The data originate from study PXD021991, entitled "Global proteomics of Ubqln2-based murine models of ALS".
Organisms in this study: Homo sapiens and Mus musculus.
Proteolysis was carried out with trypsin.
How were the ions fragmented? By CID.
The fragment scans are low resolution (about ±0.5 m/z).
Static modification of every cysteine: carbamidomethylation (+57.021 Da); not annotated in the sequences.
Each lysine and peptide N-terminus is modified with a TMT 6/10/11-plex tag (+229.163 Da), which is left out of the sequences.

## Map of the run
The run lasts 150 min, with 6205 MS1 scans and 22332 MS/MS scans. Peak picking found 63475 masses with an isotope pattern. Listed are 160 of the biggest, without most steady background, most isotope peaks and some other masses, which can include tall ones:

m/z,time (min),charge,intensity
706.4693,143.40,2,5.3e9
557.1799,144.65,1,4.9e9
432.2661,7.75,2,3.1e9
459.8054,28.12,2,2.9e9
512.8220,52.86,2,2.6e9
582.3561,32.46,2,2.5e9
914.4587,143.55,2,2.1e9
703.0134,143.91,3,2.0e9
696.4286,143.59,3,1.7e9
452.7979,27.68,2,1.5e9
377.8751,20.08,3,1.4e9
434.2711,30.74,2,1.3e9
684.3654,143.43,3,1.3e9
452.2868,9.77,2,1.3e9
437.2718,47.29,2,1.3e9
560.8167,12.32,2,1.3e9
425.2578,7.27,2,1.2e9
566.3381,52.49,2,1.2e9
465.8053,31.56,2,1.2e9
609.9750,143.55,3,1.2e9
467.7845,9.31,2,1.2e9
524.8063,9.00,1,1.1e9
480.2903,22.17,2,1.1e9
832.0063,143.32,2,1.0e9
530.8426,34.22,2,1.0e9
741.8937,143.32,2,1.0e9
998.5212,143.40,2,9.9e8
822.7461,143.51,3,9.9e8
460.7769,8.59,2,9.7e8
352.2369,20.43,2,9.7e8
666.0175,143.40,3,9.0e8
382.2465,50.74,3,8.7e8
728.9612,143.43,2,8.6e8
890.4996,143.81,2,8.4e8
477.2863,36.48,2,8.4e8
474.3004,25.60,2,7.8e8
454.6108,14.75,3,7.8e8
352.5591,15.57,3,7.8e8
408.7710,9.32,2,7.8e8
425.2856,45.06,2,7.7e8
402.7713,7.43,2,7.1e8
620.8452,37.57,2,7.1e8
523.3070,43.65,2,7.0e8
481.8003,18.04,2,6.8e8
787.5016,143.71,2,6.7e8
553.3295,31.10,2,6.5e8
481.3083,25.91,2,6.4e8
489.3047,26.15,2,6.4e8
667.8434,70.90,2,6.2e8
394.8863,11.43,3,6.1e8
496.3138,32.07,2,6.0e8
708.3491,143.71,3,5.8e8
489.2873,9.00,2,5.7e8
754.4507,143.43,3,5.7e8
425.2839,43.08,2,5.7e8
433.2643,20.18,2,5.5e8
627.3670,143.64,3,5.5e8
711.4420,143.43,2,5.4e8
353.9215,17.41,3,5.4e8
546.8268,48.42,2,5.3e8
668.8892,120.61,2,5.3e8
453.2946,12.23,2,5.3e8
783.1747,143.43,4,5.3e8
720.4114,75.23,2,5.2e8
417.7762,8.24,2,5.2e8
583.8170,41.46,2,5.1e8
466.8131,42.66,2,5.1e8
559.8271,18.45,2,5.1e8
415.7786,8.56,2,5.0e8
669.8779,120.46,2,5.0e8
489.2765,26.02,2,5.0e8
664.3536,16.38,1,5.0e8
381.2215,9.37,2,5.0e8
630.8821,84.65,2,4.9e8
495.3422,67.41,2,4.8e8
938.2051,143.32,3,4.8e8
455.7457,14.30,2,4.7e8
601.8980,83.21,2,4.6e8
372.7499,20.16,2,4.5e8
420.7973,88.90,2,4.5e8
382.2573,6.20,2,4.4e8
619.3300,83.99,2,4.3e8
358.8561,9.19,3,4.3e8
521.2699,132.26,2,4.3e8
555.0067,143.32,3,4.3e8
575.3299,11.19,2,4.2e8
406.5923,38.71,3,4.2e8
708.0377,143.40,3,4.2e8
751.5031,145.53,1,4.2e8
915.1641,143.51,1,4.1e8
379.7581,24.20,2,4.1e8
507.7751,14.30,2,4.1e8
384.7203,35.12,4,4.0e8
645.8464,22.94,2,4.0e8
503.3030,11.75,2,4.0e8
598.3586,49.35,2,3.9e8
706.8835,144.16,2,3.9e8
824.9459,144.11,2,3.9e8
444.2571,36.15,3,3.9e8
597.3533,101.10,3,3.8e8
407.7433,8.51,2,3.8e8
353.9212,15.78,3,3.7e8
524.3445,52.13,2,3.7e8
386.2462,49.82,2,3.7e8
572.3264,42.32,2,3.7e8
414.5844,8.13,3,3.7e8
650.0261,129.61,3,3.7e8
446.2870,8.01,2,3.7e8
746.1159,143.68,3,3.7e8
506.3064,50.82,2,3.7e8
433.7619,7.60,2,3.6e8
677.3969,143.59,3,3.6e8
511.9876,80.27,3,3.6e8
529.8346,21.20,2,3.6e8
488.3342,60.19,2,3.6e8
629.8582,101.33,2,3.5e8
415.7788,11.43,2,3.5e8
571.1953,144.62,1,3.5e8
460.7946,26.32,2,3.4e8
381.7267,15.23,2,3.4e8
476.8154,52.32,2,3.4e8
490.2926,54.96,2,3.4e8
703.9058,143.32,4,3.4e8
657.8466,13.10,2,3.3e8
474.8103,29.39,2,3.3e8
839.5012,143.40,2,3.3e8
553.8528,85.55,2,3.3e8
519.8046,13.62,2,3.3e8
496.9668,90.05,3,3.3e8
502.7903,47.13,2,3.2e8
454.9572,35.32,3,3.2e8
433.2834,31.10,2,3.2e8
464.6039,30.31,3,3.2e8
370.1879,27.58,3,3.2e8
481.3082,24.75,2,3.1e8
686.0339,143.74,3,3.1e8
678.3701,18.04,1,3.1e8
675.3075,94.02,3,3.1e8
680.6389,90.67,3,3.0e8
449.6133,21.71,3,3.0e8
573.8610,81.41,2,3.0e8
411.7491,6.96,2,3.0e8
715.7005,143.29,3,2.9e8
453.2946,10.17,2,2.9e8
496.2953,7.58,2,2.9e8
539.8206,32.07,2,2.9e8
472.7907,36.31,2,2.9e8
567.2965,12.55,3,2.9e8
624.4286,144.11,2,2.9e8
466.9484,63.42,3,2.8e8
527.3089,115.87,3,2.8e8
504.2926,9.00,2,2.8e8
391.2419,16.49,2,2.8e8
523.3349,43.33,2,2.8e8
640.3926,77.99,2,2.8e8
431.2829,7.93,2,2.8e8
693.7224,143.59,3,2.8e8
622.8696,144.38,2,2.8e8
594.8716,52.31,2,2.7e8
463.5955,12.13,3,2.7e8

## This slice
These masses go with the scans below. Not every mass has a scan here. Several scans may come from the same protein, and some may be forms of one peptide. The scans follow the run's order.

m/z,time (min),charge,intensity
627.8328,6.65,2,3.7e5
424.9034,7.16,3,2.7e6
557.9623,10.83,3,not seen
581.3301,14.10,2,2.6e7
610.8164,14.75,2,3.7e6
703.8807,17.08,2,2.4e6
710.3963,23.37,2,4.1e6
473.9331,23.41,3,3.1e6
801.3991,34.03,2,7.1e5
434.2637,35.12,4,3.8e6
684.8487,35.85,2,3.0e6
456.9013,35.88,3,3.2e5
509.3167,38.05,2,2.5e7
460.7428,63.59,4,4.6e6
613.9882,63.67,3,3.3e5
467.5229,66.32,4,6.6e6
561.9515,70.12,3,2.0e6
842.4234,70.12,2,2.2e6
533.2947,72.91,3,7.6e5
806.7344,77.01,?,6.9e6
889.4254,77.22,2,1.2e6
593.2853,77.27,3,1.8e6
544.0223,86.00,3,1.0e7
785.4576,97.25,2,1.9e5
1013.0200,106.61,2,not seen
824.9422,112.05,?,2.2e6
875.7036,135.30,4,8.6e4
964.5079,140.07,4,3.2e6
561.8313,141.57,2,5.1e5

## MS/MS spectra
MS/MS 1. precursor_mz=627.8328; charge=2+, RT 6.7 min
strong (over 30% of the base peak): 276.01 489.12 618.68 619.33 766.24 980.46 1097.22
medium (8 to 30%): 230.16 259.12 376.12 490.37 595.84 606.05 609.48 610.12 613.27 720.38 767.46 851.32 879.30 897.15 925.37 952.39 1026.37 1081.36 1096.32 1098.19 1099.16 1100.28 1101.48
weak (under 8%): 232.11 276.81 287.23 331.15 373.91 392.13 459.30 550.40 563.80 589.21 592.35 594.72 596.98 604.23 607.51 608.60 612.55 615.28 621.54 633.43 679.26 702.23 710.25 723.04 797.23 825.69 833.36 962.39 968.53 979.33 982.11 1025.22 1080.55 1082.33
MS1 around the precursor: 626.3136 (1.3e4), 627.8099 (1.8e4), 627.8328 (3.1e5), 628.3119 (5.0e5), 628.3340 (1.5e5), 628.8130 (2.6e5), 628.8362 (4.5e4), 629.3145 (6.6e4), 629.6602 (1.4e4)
Annotation: 259.12 -> a1; 287.23 -> b1; 376.12 -> y1; 489.12 -> b3; 592.35 -> y3; 618.68 -> precursor-H2O^2; 679.26 -> y4; 766.24 -> y5; 851.32 -> a7; 879.30 -> b7; 968.53 -> y7
Candidate sequences:
1. GSDSSSEK | 95%
From: Protein Aster-A (Gramd1a, Q8VEF1)

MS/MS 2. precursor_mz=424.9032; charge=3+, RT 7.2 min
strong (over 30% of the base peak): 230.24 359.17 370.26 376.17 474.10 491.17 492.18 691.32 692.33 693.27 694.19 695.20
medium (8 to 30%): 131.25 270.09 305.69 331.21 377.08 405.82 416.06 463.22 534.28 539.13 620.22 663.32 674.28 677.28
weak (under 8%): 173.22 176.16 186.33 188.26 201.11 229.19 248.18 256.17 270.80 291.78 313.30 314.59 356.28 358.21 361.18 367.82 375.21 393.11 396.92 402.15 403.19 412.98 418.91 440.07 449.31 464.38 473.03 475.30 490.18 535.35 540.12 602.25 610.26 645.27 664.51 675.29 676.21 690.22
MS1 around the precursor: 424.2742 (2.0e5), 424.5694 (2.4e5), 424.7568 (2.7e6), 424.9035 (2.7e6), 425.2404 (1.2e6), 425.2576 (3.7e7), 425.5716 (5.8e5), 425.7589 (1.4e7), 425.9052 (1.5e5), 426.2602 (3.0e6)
Annotation: 270.09 -> b3^2; 305.69 -> b4^2; 358.21 -> y1-H2O; 370.26 -> b5^2; 376.17 -> y1; 377.08 -> y1 isotope; 402.15 -> b2; 403.19 -> b2 isotope; 405.82 -> b6^2; 449.31 -> b7^2; 463.22 -> y2; 464.38 -> y2 isotope; 534.28 -> y3; 535.35 -> y3 isotope; 539.13 -> b3; 540.12 -> b3 isotope; 610.26 -> b4; 663.32 -> y4; 664.51 -> y4 isotope
Candidate sequences:
1. GDHAEASK | 98%
From: APC membrane recruitment protein 2 (Amer2, Q8CCJ4)

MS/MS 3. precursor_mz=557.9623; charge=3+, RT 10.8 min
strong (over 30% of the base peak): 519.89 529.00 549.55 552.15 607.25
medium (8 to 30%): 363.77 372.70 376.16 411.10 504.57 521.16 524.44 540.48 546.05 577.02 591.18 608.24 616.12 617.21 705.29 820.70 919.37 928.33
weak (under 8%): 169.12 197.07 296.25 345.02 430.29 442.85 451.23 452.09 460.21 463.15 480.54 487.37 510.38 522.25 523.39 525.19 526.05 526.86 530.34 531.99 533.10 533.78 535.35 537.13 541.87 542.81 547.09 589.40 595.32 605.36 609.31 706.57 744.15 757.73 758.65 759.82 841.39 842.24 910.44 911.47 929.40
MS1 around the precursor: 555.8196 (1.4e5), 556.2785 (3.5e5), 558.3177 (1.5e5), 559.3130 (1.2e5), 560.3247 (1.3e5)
Annotation: 372.70 -> y5^2; 376.16 -> y1; 430.29 -> b2; 463.15 -> y2; 519.89 -> y9-H2O^2; 524.44 -> b9-H2O^2; 529.00 -> y9^2; 552.15 -> precursor-H2O^3; 577.02 -> b10^2; 605.36 -> b11^2; 607.25 -> y4; 608.24 -> y4 isotope; 616.12 -> b4; 617.21 -> b4 isotope; 841.39 -> b7; 928.33 -> b8; 929.40 -> b8 isotope
Candidate sequences:
1. AEGEPGASHSGSK | 99%
From: Zinc finger protein 280D (Znf280d, Q68FE8)

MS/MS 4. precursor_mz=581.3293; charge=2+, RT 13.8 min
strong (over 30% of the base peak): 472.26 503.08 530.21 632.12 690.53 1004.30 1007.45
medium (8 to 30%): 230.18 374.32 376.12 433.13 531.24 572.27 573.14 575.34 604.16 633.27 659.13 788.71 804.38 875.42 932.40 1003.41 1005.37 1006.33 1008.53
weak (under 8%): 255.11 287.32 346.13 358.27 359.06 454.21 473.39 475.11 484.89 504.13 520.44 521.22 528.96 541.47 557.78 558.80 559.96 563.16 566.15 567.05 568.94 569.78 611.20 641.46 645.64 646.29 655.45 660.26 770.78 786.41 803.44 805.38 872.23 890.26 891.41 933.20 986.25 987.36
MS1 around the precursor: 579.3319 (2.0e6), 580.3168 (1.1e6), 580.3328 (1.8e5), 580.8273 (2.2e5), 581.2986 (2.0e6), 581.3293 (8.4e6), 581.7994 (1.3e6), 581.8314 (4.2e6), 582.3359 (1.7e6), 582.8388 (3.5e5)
Annotation: 346.13 -> a2; 376.12 -> y1; 433.13 -> y2; 475.11 -> a3; 503.08 -> b3; 504.13 -> b3 isotope; 530.21 -> y3; 531.24 -> y3 isotope; 572.27 -> precursor-H2O^2; 604.16 -> a4; 632.12 -> b4; 633.27 -> b4 isotope; 659.13 -> y4; 660.26 -> y4 isotope; 875.42 -> y6
Candidate sequences:
1. GSEEPGK | 99%
From: Arf-GAP with GTPase, ANK repeat and PH domain-containing protein 2 (Agap2, Q3UHD9)

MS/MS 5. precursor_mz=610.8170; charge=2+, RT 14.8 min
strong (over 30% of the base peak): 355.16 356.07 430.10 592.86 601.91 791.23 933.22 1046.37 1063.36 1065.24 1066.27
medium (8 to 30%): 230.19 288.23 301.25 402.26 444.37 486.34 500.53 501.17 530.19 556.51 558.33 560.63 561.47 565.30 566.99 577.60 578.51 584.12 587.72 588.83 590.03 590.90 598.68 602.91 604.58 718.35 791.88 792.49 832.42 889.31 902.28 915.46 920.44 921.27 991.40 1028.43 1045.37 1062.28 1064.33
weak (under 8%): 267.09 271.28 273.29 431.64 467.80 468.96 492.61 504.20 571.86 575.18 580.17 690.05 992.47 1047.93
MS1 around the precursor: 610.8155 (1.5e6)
Annotation: 271.28 -> y2-NH3; 273.29 -> a1; 288.23 -> y2; 301.25 -> b1; 402.26 -> a2; 430.10 -> b2; 558.33 -> b4; 601.91 -> precursor-H2O^2; 718.35 -> b5; 791.23 -> y8; 832.42 -> b7; 915.46 -> b8-H2O; 920.44 -> y9; 921.27 -> y9 isotope; 1028.43 -> b9-H2O
Candidate sequences:
1. AEGACGGTLR | 99%
From: CUB and sushi domain-containing protein 1 (Csmd1, Q923L3)

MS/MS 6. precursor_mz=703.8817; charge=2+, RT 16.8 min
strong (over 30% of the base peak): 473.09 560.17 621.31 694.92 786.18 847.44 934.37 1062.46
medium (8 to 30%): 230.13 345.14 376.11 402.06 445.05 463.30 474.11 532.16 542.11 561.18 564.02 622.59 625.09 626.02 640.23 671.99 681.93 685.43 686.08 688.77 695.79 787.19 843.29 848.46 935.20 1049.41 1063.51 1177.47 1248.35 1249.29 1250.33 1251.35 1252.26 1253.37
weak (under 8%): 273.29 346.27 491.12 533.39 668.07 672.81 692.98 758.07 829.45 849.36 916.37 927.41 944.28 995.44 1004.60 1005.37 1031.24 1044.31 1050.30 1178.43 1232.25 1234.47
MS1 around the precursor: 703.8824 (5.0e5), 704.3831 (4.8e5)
Annotation: 345.14 -> b1; 376.11 -> y1; 402.06 -> b2; 463.30 -> y2; 473.09 -> b3; 474.11 -> b3 isotope; 532.16 -> a4; 542.11 -> b4-H2O; 560.17 -> b4; 561.18 -> b4 isotope; 621.31 -> y4; 694.92 -> precursor-H2O^2; 786.18 -> b6; 787.19 -> b6 isotope; 829.45 -> y6-H2O; 843.29 -> b7; 847.44 -> y6; 848.46 -> y6 isotope; 934.37 -> y7; 935.20 -> y7 isotope; 944.28 -> b8; 1005.37 -> y8; 1031.24 -> b9; 1044.31 -> y9-H2O; 1062.46 -> y9; 1063.51 -> y9 isotope
Candidate sequences:
1. DGASPEGTSK | 99%
From: Adhesion G protein-coupled receptor L3 (Adgrl3, Q80TS3)

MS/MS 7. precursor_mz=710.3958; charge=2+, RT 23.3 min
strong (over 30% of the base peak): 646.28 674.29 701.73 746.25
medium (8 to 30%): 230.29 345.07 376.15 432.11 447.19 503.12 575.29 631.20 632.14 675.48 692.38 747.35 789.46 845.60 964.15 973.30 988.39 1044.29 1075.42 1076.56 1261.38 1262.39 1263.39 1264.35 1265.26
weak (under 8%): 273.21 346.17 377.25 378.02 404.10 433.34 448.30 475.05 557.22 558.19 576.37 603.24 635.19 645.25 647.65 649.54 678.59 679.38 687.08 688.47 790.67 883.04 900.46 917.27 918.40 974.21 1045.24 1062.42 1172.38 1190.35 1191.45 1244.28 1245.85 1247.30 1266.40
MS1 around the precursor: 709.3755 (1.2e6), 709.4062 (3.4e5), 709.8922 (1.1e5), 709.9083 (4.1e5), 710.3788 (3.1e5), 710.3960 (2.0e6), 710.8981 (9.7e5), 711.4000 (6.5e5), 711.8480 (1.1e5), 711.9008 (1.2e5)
Annotation: 345.07 -> b1; 376.15 -> y1; 377.25 -> y1 isotope; 404.10 -> a2; 432.11 -> b2; 447.19 -> y2; 448.30 -> y2 isotope; 503.12 -> b3; 557.22 -> y3-H2O; 558.19 -> y3-NH3; 575.29 -> y3; 576.37 -> y3 isotope; 603.24 -> a4; 631.20 -> b4; 674.29 -> y4; 675.48 -> y4 isotope; 701.73 -> precursor-H2O^2; 746.25 -> b5; 747.35 -> b5 isotope; 789.46 -> y5; 900.46 -> y6-NH3; 973.30 -> b7; 974.21 -> b7 isotope; 988.39 -> y7; 1044.29 -> b8; 1045.24 -> b8 isotope; 1075.42 -> y8; 1076.56 -> y8 isotope
Candidate sequences:
1. DSAQDVQAK | 99%
From: Protein flightless-1 homolog (Flii, Q9JJ28)

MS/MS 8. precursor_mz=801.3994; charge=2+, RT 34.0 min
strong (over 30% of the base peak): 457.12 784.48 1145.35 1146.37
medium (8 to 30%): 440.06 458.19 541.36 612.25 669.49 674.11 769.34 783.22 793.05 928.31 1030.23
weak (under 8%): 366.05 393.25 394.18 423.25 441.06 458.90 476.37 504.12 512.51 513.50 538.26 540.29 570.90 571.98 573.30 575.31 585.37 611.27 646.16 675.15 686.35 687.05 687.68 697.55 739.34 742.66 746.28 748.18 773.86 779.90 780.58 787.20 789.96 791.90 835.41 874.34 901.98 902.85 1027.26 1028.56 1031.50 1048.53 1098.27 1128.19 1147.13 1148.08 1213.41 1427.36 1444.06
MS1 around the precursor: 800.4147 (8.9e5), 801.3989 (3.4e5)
Annotation: 440.06 -> y4-NH3; 457.12 -> y4; 458.19 -> y4 isotope; 504.12 -> b2; 571.98 -> y5; 646.16 -> a4; 674.11 -> b4; 675.15 -> b4 isotope; 769.34 -> b5-H2O; 787.20 -> b5; 793.05 -> precursor-NH3^2; 928.31 -> y8; 1030.23 -> b7; 1098.27 -> y10; 1128.19 -> b8-NH3; 1145.35 -> b8; 1146.37 -> b8 isotope; 1427.36 -> b11
Candidate sequences:
1. CNAVINEDPNAR | 99%
From: Kinesin-like protein KIF1C (Kif1c, O35071)

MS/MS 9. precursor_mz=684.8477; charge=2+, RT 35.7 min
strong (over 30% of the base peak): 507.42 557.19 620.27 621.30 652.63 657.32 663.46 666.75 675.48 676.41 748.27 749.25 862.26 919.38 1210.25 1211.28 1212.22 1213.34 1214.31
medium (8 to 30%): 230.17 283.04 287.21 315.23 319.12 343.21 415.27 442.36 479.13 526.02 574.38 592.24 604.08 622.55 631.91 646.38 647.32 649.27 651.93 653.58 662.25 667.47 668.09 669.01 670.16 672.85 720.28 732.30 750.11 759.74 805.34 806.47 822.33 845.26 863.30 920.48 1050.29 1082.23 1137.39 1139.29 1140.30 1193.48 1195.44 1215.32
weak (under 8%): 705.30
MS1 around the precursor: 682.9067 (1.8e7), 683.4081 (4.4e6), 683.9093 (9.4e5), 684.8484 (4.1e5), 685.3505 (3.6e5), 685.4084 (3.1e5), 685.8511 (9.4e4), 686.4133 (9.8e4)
Annotation: 287.21 -> b1; 319.12 -> y3; 479.13 -> a3; 507.42 -> b3; 592.24 -> a4; 604.08 -> y6-NH3; 620.27 -> b4; 621.30 -> y6; 675.48 -> precursor-H2O^2; 732.30 -> y7-NH3; 748.27 -> b5; 749.25 -> y7; 750.11 -> y7 isotope; 805.34 -> b6; 845.26 -> y8-NH3; 862.26 -> y8; 863.30 -> y8 isotope; 919.38 -> b7; 1050.29 -> b8; 1082.23 -> y10; 1137.39 -> b9
Candidate sequences:
1. GGYLQGNMSGR | 99%
From: Cystine/glutamate transporter (Slc7a11, Q9WTR6)

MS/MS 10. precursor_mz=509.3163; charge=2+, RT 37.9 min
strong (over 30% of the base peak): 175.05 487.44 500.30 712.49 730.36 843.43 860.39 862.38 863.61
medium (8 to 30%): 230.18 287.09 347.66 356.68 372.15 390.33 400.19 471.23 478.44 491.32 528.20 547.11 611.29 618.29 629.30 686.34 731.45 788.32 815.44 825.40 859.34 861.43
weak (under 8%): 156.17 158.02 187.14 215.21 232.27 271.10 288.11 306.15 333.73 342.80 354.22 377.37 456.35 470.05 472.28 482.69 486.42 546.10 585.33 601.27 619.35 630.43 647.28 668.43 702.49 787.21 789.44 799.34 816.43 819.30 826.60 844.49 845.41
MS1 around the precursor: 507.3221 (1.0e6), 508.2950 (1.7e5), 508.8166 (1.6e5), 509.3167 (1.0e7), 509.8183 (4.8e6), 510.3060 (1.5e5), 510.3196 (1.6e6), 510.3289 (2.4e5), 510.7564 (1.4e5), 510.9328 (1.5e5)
Annotation: 158.02 -> y1-NH3; 175.05 -> y1; 271.10 -> y2-NH3; 287.09 -> b1; 288.11 -> y2; 372.15 -> y3-NH3 or a2; 400.19 -> b2; 471.23 -> b3; 500.30 -> precursor-H2O^2; 528.20 -> b4; 547.11 -> y5; 611.29 -> b5-H2O; 618.29 -> y6; 619.35 -> y6 isotope; 629.30 -> b5; 630.43 -> b5 isotope; 730.36 -> b6; 815.44 -> a7; 825.40 -> b7-H2O; 843.43 -> b7; 844.49 -> b7 isotope
Candidate sequences:
1. GLAGTTIR | 99%
From: APC membrane recruitment protein 2 (Amer2, Q8CCJ4)

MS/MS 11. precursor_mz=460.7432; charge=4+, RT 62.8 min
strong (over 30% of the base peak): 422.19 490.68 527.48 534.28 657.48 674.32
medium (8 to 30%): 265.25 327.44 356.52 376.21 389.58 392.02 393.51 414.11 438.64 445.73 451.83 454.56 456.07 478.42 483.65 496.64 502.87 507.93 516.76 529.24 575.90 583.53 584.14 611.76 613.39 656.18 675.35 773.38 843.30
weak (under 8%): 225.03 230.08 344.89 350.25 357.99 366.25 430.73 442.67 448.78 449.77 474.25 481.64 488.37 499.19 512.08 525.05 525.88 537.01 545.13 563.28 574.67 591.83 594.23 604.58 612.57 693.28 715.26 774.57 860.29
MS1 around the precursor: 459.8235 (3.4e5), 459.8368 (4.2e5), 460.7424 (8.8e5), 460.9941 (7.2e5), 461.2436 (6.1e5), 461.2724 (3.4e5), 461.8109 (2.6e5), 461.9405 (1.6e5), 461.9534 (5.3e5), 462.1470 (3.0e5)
Annotation: 265.25 -> y4^2; 356.52 -> y10^3; 389.58 -> y11^3; 392.02 -> y3; 393.51 -> y7^2; 414.11 -> b2; 422.19 -> y8^2; 438.64 -> y12^3; 483.65 -> b12^3; 490.68 -> y9^2; 512.08 -> y4-NH3; 527.48 -> b8^2 or b3; 529.24 -> y4; 534.28 -> y10^2; 563.28 -> b9^2; 584.14 -> y11^2; 591.83 -> b10^2; 656.18 -> b11^2 or b4-H2O; 657.48 -> y12^2; 674.32 -> b4; 675.35 -> b4 isotope; 715.26 -> y6; 773.38 -> b5; 774.57 -> b5 isotope; 843.30 -> y8; 860.29 -> b6
Candidate sequences:
1. ALIFVSHGAGEHCGR | 99%
From: Monoglyceride lipase (Mgll, O35678)

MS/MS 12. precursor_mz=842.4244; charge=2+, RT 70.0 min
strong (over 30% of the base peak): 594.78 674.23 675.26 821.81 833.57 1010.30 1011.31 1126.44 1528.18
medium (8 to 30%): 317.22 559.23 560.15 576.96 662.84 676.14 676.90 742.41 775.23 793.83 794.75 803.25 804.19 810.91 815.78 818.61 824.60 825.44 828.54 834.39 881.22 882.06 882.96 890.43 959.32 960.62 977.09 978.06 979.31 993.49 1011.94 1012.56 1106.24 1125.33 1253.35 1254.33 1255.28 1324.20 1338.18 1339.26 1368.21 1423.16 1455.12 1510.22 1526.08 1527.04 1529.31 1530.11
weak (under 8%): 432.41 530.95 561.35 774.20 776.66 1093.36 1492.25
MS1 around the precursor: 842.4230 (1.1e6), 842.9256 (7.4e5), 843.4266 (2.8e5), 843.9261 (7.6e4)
Annotation: 317.22 -> b1; 559.23 -> b3; 560.15 -> y5; 674.23 -> b4; 775.23 -> a5; 803.25 -> b5; 833.57 -> precursor-H2O^2; 881.22 -> y8; 890.43 -> b6; 959.32 -> b7-H2O; 1010.30 -> y9; 1125.33 -> y10
Candidate sequences:
1. SLEDESSFQAVSR | 99%
From: Arf-GAP with GTPase, ANK repeat and PH domain-containing protein 2 (Agap2, Q3UHD9)

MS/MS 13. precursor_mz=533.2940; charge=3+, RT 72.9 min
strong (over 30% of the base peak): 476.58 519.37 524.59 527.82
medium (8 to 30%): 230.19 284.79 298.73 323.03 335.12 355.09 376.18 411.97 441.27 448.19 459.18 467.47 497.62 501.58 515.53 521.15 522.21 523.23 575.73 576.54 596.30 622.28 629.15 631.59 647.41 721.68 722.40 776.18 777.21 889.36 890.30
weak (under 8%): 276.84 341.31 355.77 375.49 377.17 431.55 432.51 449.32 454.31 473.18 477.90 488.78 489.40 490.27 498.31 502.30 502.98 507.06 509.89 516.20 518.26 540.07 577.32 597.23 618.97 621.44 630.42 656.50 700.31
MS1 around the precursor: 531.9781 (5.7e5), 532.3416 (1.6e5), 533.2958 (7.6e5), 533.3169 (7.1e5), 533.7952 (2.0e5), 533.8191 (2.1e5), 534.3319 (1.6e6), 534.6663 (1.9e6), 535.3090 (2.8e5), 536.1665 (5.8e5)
Annotation: 298.73 -> b3^2; 335.12 -> y2; 355.09 -> b4^2; 411.97 -> b5^2; 441.27 -> b2-H2O; 448.19 -> y3; 459.18 -> b2; 467.47 -> b6-H2O^2; 476.58 -> b6^2; 519.37 -> y4; 575.73 -> b8^2; 596.30 -> b3; 597.23 -> b3 isotope; 647.41 -> y5; 776.18 -> y6; 889.36 -> y7; 890.30 -> y7 isotope
Candidate sequences:
1. QTHILEQALCR | 99%
From: Helicase SRCAP (SRCAP, Q6ZRS2, Homo sapiens)

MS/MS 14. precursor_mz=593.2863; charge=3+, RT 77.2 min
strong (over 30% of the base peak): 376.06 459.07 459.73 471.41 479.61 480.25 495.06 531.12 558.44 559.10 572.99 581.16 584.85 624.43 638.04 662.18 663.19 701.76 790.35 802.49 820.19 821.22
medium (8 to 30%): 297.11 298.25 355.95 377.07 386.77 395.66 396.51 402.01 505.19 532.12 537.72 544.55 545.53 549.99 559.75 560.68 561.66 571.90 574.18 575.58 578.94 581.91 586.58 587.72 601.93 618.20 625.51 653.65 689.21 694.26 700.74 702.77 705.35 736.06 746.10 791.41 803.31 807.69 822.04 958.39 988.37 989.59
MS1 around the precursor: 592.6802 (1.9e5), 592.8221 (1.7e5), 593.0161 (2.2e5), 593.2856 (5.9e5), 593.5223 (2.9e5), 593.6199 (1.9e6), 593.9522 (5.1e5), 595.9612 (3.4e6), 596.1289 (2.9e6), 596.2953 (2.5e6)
Annotation: 395.66 -> y6^2; 402.01 -> y3; 459.07 -> b6^2; 479.61 -> y8^2; 495.06 -> b7^2; 531.12 -> y4; 532.12 -> y4 isotope; 559.10 -> b8^2; 581.16 -> y10^2; 618.20 -> b3; 624.43 -> b9^2; 638.04 -> y11^2; 662.18 -> y5; 663.19 -> y5 isotope; 705.35 -> b4; 790.35 -> y6; 791.41 -> y6 isotope; 802.49 -> b12^2; 820.19 -> b5; 821.22 -> b5 isotope; 958.39 -> y8; 988.37 -> b7
Candidate sequences:
1. ICDSDPAQMENIR | 99%
From: Adhesion G protein-coupled receptor L3 (Adgrl3, Q80TS3)

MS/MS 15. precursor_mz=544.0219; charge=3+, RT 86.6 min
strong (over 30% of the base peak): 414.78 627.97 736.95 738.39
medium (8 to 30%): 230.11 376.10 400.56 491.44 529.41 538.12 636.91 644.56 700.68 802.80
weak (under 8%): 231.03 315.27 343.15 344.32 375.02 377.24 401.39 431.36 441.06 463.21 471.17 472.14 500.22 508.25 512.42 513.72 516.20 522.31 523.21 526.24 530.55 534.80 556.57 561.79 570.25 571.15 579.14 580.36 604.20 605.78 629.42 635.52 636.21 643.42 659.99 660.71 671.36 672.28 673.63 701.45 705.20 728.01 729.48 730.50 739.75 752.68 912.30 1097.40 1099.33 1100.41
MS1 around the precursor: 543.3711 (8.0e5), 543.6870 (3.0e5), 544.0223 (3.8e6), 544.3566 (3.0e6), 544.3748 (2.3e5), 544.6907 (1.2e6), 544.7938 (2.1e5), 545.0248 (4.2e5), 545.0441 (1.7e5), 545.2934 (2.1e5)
Annotation: 315.27 -> a1; 343.15 -> b1; 376.10 -> y1; 377.24 -> y1 isotope; 414.78 -> b3^2; 471.17 -> b2; 472.14 -> b2 isotope; 491.44 -> y2; 513.72 -> b5^2; 538.12 -> precursor-H2O^3; 570.25 -> b6^2; 580.36 -> y6^2; 604.20 -> y3; 627.97 -> b7^2; 644.56 -> y7^2
Candidate sequences:
1. IQKPTLDK | 99%
From: Very-long-chain 3-oxoacyl-CoA reductase (Hsd17b12, O70503)

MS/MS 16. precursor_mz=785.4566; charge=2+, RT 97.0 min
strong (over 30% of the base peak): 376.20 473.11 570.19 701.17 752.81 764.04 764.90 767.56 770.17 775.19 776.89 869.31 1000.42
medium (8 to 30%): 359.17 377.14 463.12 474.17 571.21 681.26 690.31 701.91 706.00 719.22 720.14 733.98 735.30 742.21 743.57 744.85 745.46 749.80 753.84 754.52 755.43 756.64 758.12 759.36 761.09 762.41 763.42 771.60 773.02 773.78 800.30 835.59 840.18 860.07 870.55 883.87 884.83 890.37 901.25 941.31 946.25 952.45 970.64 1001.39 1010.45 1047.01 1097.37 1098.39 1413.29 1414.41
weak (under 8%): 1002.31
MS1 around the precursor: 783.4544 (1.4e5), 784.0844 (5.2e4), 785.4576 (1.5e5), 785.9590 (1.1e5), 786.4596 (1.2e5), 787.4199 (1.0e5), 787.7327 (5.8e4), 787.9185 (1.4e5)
Annotation: 359.17 -> b1 or y1-NH3; 376.20 -> y1; 377.14 -> y1 isotope; 473.11 -> y2 or b2; 570.19 -> y3; 571.21 -> y3 isotope; 701.17 -> y4; 742.21 -> a5; 770.17 -> b5; 800.30 -> y5; 869.31 -> b6; 1000.42 -> y7; 1001.39 -> y7 isotope; 1097.37 -> b8
Candidate sequences:
1. ENPSLVMPPK | 99%
From: Protein flightless-1 homolog (Flii, Q9JJ28)

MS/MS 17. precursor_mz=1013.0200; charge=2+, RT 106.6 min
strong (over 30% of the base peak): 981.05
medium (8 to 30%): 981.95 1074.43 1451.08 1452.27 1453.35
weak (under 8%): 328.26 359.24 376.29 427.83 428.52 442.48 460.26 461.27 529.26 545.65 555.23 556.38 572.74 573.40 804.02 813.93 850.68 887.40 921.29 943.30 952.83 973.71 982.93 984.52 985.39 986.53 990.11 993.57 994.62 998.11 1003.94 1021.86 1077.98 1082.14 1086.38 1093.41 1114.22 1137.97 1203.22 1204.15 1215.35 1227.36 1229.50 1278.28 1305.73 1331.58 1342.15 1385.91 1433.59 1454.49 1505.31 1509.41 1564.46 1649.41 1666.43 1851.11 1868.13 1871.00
Annotation: 359.24 -> b1; 460.26 -> b2; 555.23 -> b3-H2O; 573.40 -> b3; 984.52 -> y8; 1229.50 -> b9; 1851.11 -> b14
Candidate sequences:
1. ETIPLQ[+0.9840]ESTLYTEDR | 65%
From: Palmitoyl-protein thioesterase 1 (Ppt1, O88531), if the peptide is right

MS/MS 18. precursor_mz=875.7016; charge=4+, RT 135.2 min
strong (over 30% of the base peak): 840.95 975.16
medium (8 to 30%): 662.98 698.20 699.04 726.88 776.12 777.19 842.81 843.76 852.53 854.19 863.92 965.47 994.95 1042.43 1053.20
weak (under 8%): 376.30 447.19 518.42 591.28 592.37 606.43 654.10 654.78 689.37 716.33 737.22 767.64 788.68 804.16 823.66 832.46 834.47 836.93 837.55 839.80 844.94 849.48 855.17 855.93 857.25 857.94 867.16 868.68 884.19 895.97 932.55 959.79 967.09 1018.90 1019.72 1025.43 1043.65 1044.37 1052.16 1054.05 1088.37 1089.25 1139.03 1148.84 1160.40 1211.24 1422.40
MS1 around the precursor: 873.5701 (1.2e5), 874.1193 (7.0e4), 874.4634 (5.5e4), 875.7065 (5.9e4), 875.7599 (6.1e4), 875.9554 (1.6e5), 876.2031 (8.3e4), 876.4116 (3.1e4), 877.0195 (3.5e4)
Annotation: 376.30 -> y1; 518.42 -> y3; 662.98 -> b10^2; 726.88 -> b12^2; 895.97 -> b16^2; 975.16 -> y18^2; 1053.20 -> y20^2
Candidate sequences:
1. DSLYTSM[+15.9949]PALAGVPAADSVTTSTQTEAAAAK | 90%
From: Adhesion G protein-coupled receptor L3 (Adgrl3, Q80TS3)

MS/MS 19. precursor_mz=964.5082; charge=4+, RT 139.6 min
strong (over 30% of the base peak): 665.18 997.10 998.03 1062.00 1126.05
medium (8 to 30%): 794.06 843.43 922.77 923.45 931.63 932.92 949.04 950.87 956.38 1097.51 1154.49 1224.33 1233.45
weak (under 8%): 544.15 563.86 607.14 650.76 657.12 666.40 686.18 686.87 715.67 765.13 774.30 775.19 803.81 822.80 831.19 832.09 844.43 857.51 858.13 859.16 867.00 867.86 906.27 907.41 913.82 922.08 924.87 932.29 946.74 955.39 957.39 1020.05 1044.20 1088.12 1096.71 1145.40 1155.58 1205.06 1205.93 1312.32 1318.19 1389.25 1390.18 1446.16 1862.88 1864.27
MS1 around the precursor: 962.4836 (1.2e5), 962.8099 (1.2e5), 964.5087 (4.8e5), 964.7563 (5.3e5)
Annotation: 544.15 -> b3; 665.18 -> y21^3; 843.43 -> b5; 844.43 -> b5 isotope; 931.63 -> b17^2; 956.38 -> b6; 957.39 -> b6 isotope; 997.10 -> y21^2; 1062.00 -> y22^2; 1097.51 -> y23^2; 1126.05 -> y24^2; 1154.49 -> y25^2; 1224.33 -> y27-H2O^2; 1233.45 -> y27^2; 1312.32 -> y29^2
Candidate sequences:
1. QDALWISTSSAGTGGAEPPALSPAPASPARPVSPAPGR isolated at M+1 | 90%
From: Arf-GAP with GTPase, ANK repeat and PH domain-containing protein 2 (Agap2, Q3UHD9)

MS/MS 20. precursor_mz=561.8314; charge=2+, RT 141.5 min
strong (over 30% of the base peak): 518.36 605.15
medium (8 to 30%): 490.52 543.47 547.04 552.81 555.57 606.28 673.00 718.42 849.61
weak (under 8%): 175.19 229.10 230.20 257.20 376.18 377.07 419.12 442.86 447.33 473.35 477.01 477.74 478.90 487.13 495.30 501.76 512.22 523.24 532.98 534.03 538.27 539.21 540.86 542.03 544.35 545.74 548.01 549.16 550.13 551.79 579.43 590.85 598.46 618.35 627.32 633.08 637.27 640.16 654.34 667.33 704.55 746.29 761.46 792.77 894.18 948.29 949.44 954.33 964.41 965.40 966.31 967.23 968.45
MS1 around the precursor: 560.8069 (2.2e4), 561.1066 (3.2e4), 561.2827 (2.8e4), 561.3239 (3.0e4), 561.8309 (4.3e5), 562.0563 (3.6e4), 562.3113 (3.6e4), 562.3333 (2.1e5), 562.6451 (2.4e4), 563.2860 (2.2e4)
Annotation: 175.19 -> y1; 257.20 -> y2-NH3; 490.52 -> b2; 518.36 -> y4; 552.81 -> precursor-H2O^2; 605.15 -> b3; 606.28 -> b3 isotope; 718.42 -> b4; 849.61 -> b5
Candidate sequences:
1. FIDLMVR | 99%
From: Synaptic vesicle membrane protein VAT-1 homolog-like (Vat1l, Q80TB8)

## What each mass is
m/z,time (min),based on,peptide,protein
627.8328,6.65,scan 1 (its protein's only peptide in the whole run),GSDSSSEK,Gramd1a (rests on one peptide)
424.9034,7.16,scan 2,GDHAEASK,Amer2
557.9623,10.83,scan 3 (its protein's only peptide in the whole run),AEGEPGASHSGSK,Znf280d (rests on one peptide)
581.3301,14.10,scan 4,GSEEPGK,Agap2
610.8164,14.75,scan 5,AEGACGGTLR,Csmd1
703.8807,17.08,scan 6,DGASPEGTSK,Adgrl3
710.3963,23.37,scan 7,DSAQDVQAK,Flii
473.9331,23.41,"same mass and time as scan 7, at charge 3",DSAQDVQAK,Flii
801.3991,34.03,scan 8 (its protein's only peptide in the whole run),CNAVINEDPNAR,Kif1c (rests on one peptide)
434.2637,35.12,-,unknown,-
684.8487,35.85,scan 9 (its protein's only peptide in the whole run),GGYLQGNMSGR,Slc7a11 (rests on one peptide)
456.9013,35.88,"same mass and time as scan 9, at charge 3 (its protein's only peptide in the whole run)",GGYLQGNMSGR,Slc7a11 (rests on one peptide)
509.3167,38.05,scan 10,GLAGTTIR,Amer2
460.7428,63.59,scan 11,ALIFVSHGAGEHCGR,Mgll
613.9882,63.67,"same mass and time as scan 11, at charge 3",ALIFVSHGAGEHCGR,Mgll
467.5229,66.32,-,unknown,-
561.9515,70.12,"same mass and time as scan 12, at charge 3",SLEDESSFQAVSR,Agap2
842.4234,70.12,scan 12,SLEDESSFQAVSR,Agap2
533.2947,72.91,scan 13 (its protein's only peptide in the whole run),QTHILEQALCR,SRCAP (rests on one peptide)
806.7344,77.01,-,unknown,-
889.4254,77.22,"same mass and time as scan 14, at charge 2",ICDSDPAQMENIR,Adgrl3
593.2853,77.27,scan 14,ICDSDPAQMENIR,Adgrl3
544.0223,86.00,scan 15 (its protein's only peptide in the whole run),IQKPTLDK,Hsd17b12 (rests on one peptide)
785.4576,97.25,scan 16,ENPSLVMPPK,Flii
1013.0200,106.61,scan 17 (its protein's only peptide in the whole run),ETIPLQ[+0.9840]ESTLYTEDR (uncertain),"Ppt1, if the peptide is right (rests on one peptide)"
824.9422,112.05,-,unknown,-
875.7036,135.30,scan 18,DSLYTSM[+15.9949]PALAGVPAADSVTTSTQTEAAAAK,Adgrl3
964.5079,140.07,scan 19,QDALWISTSSAGTGGAEPPALSPAPASPARPVSPAPGR isolated at M+1,Agap2
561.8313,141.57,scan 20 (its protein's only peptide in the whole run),FIDLMVR,Vat1l (rests on one peptide)

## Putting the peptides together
- Scans 2 and 10: 2 peptides of APC membrane recruitment protein 2 (Amer2, Q8CCJ4). These scans cover residues 170-177 and 654-661 of its 672 residues.
- Scans 4, 12 and 19: 3 peptides of Arf-GAP with GTPase, ANK repeat and PH domain-containing protein 2 (Agap2, Q3UHD9). These scans cover residues 57-63, 73-110 and 474-486 of its 1186 residues.
- Scans 6, 14 and 18: 3 peptides of Adhesion G protein-coupled receptor L3 (Adgrl3, Q80TS3). These scans cover residues 133-145, 1444-1474 and 1519-1528 of its 1537 residues.
- Scans 7 and 16: 2 peptides of Protein flightless-1 homolog (Flii, Q9JJ28). These scans cover residues 372-381 and 435-443 of its 1271 residues.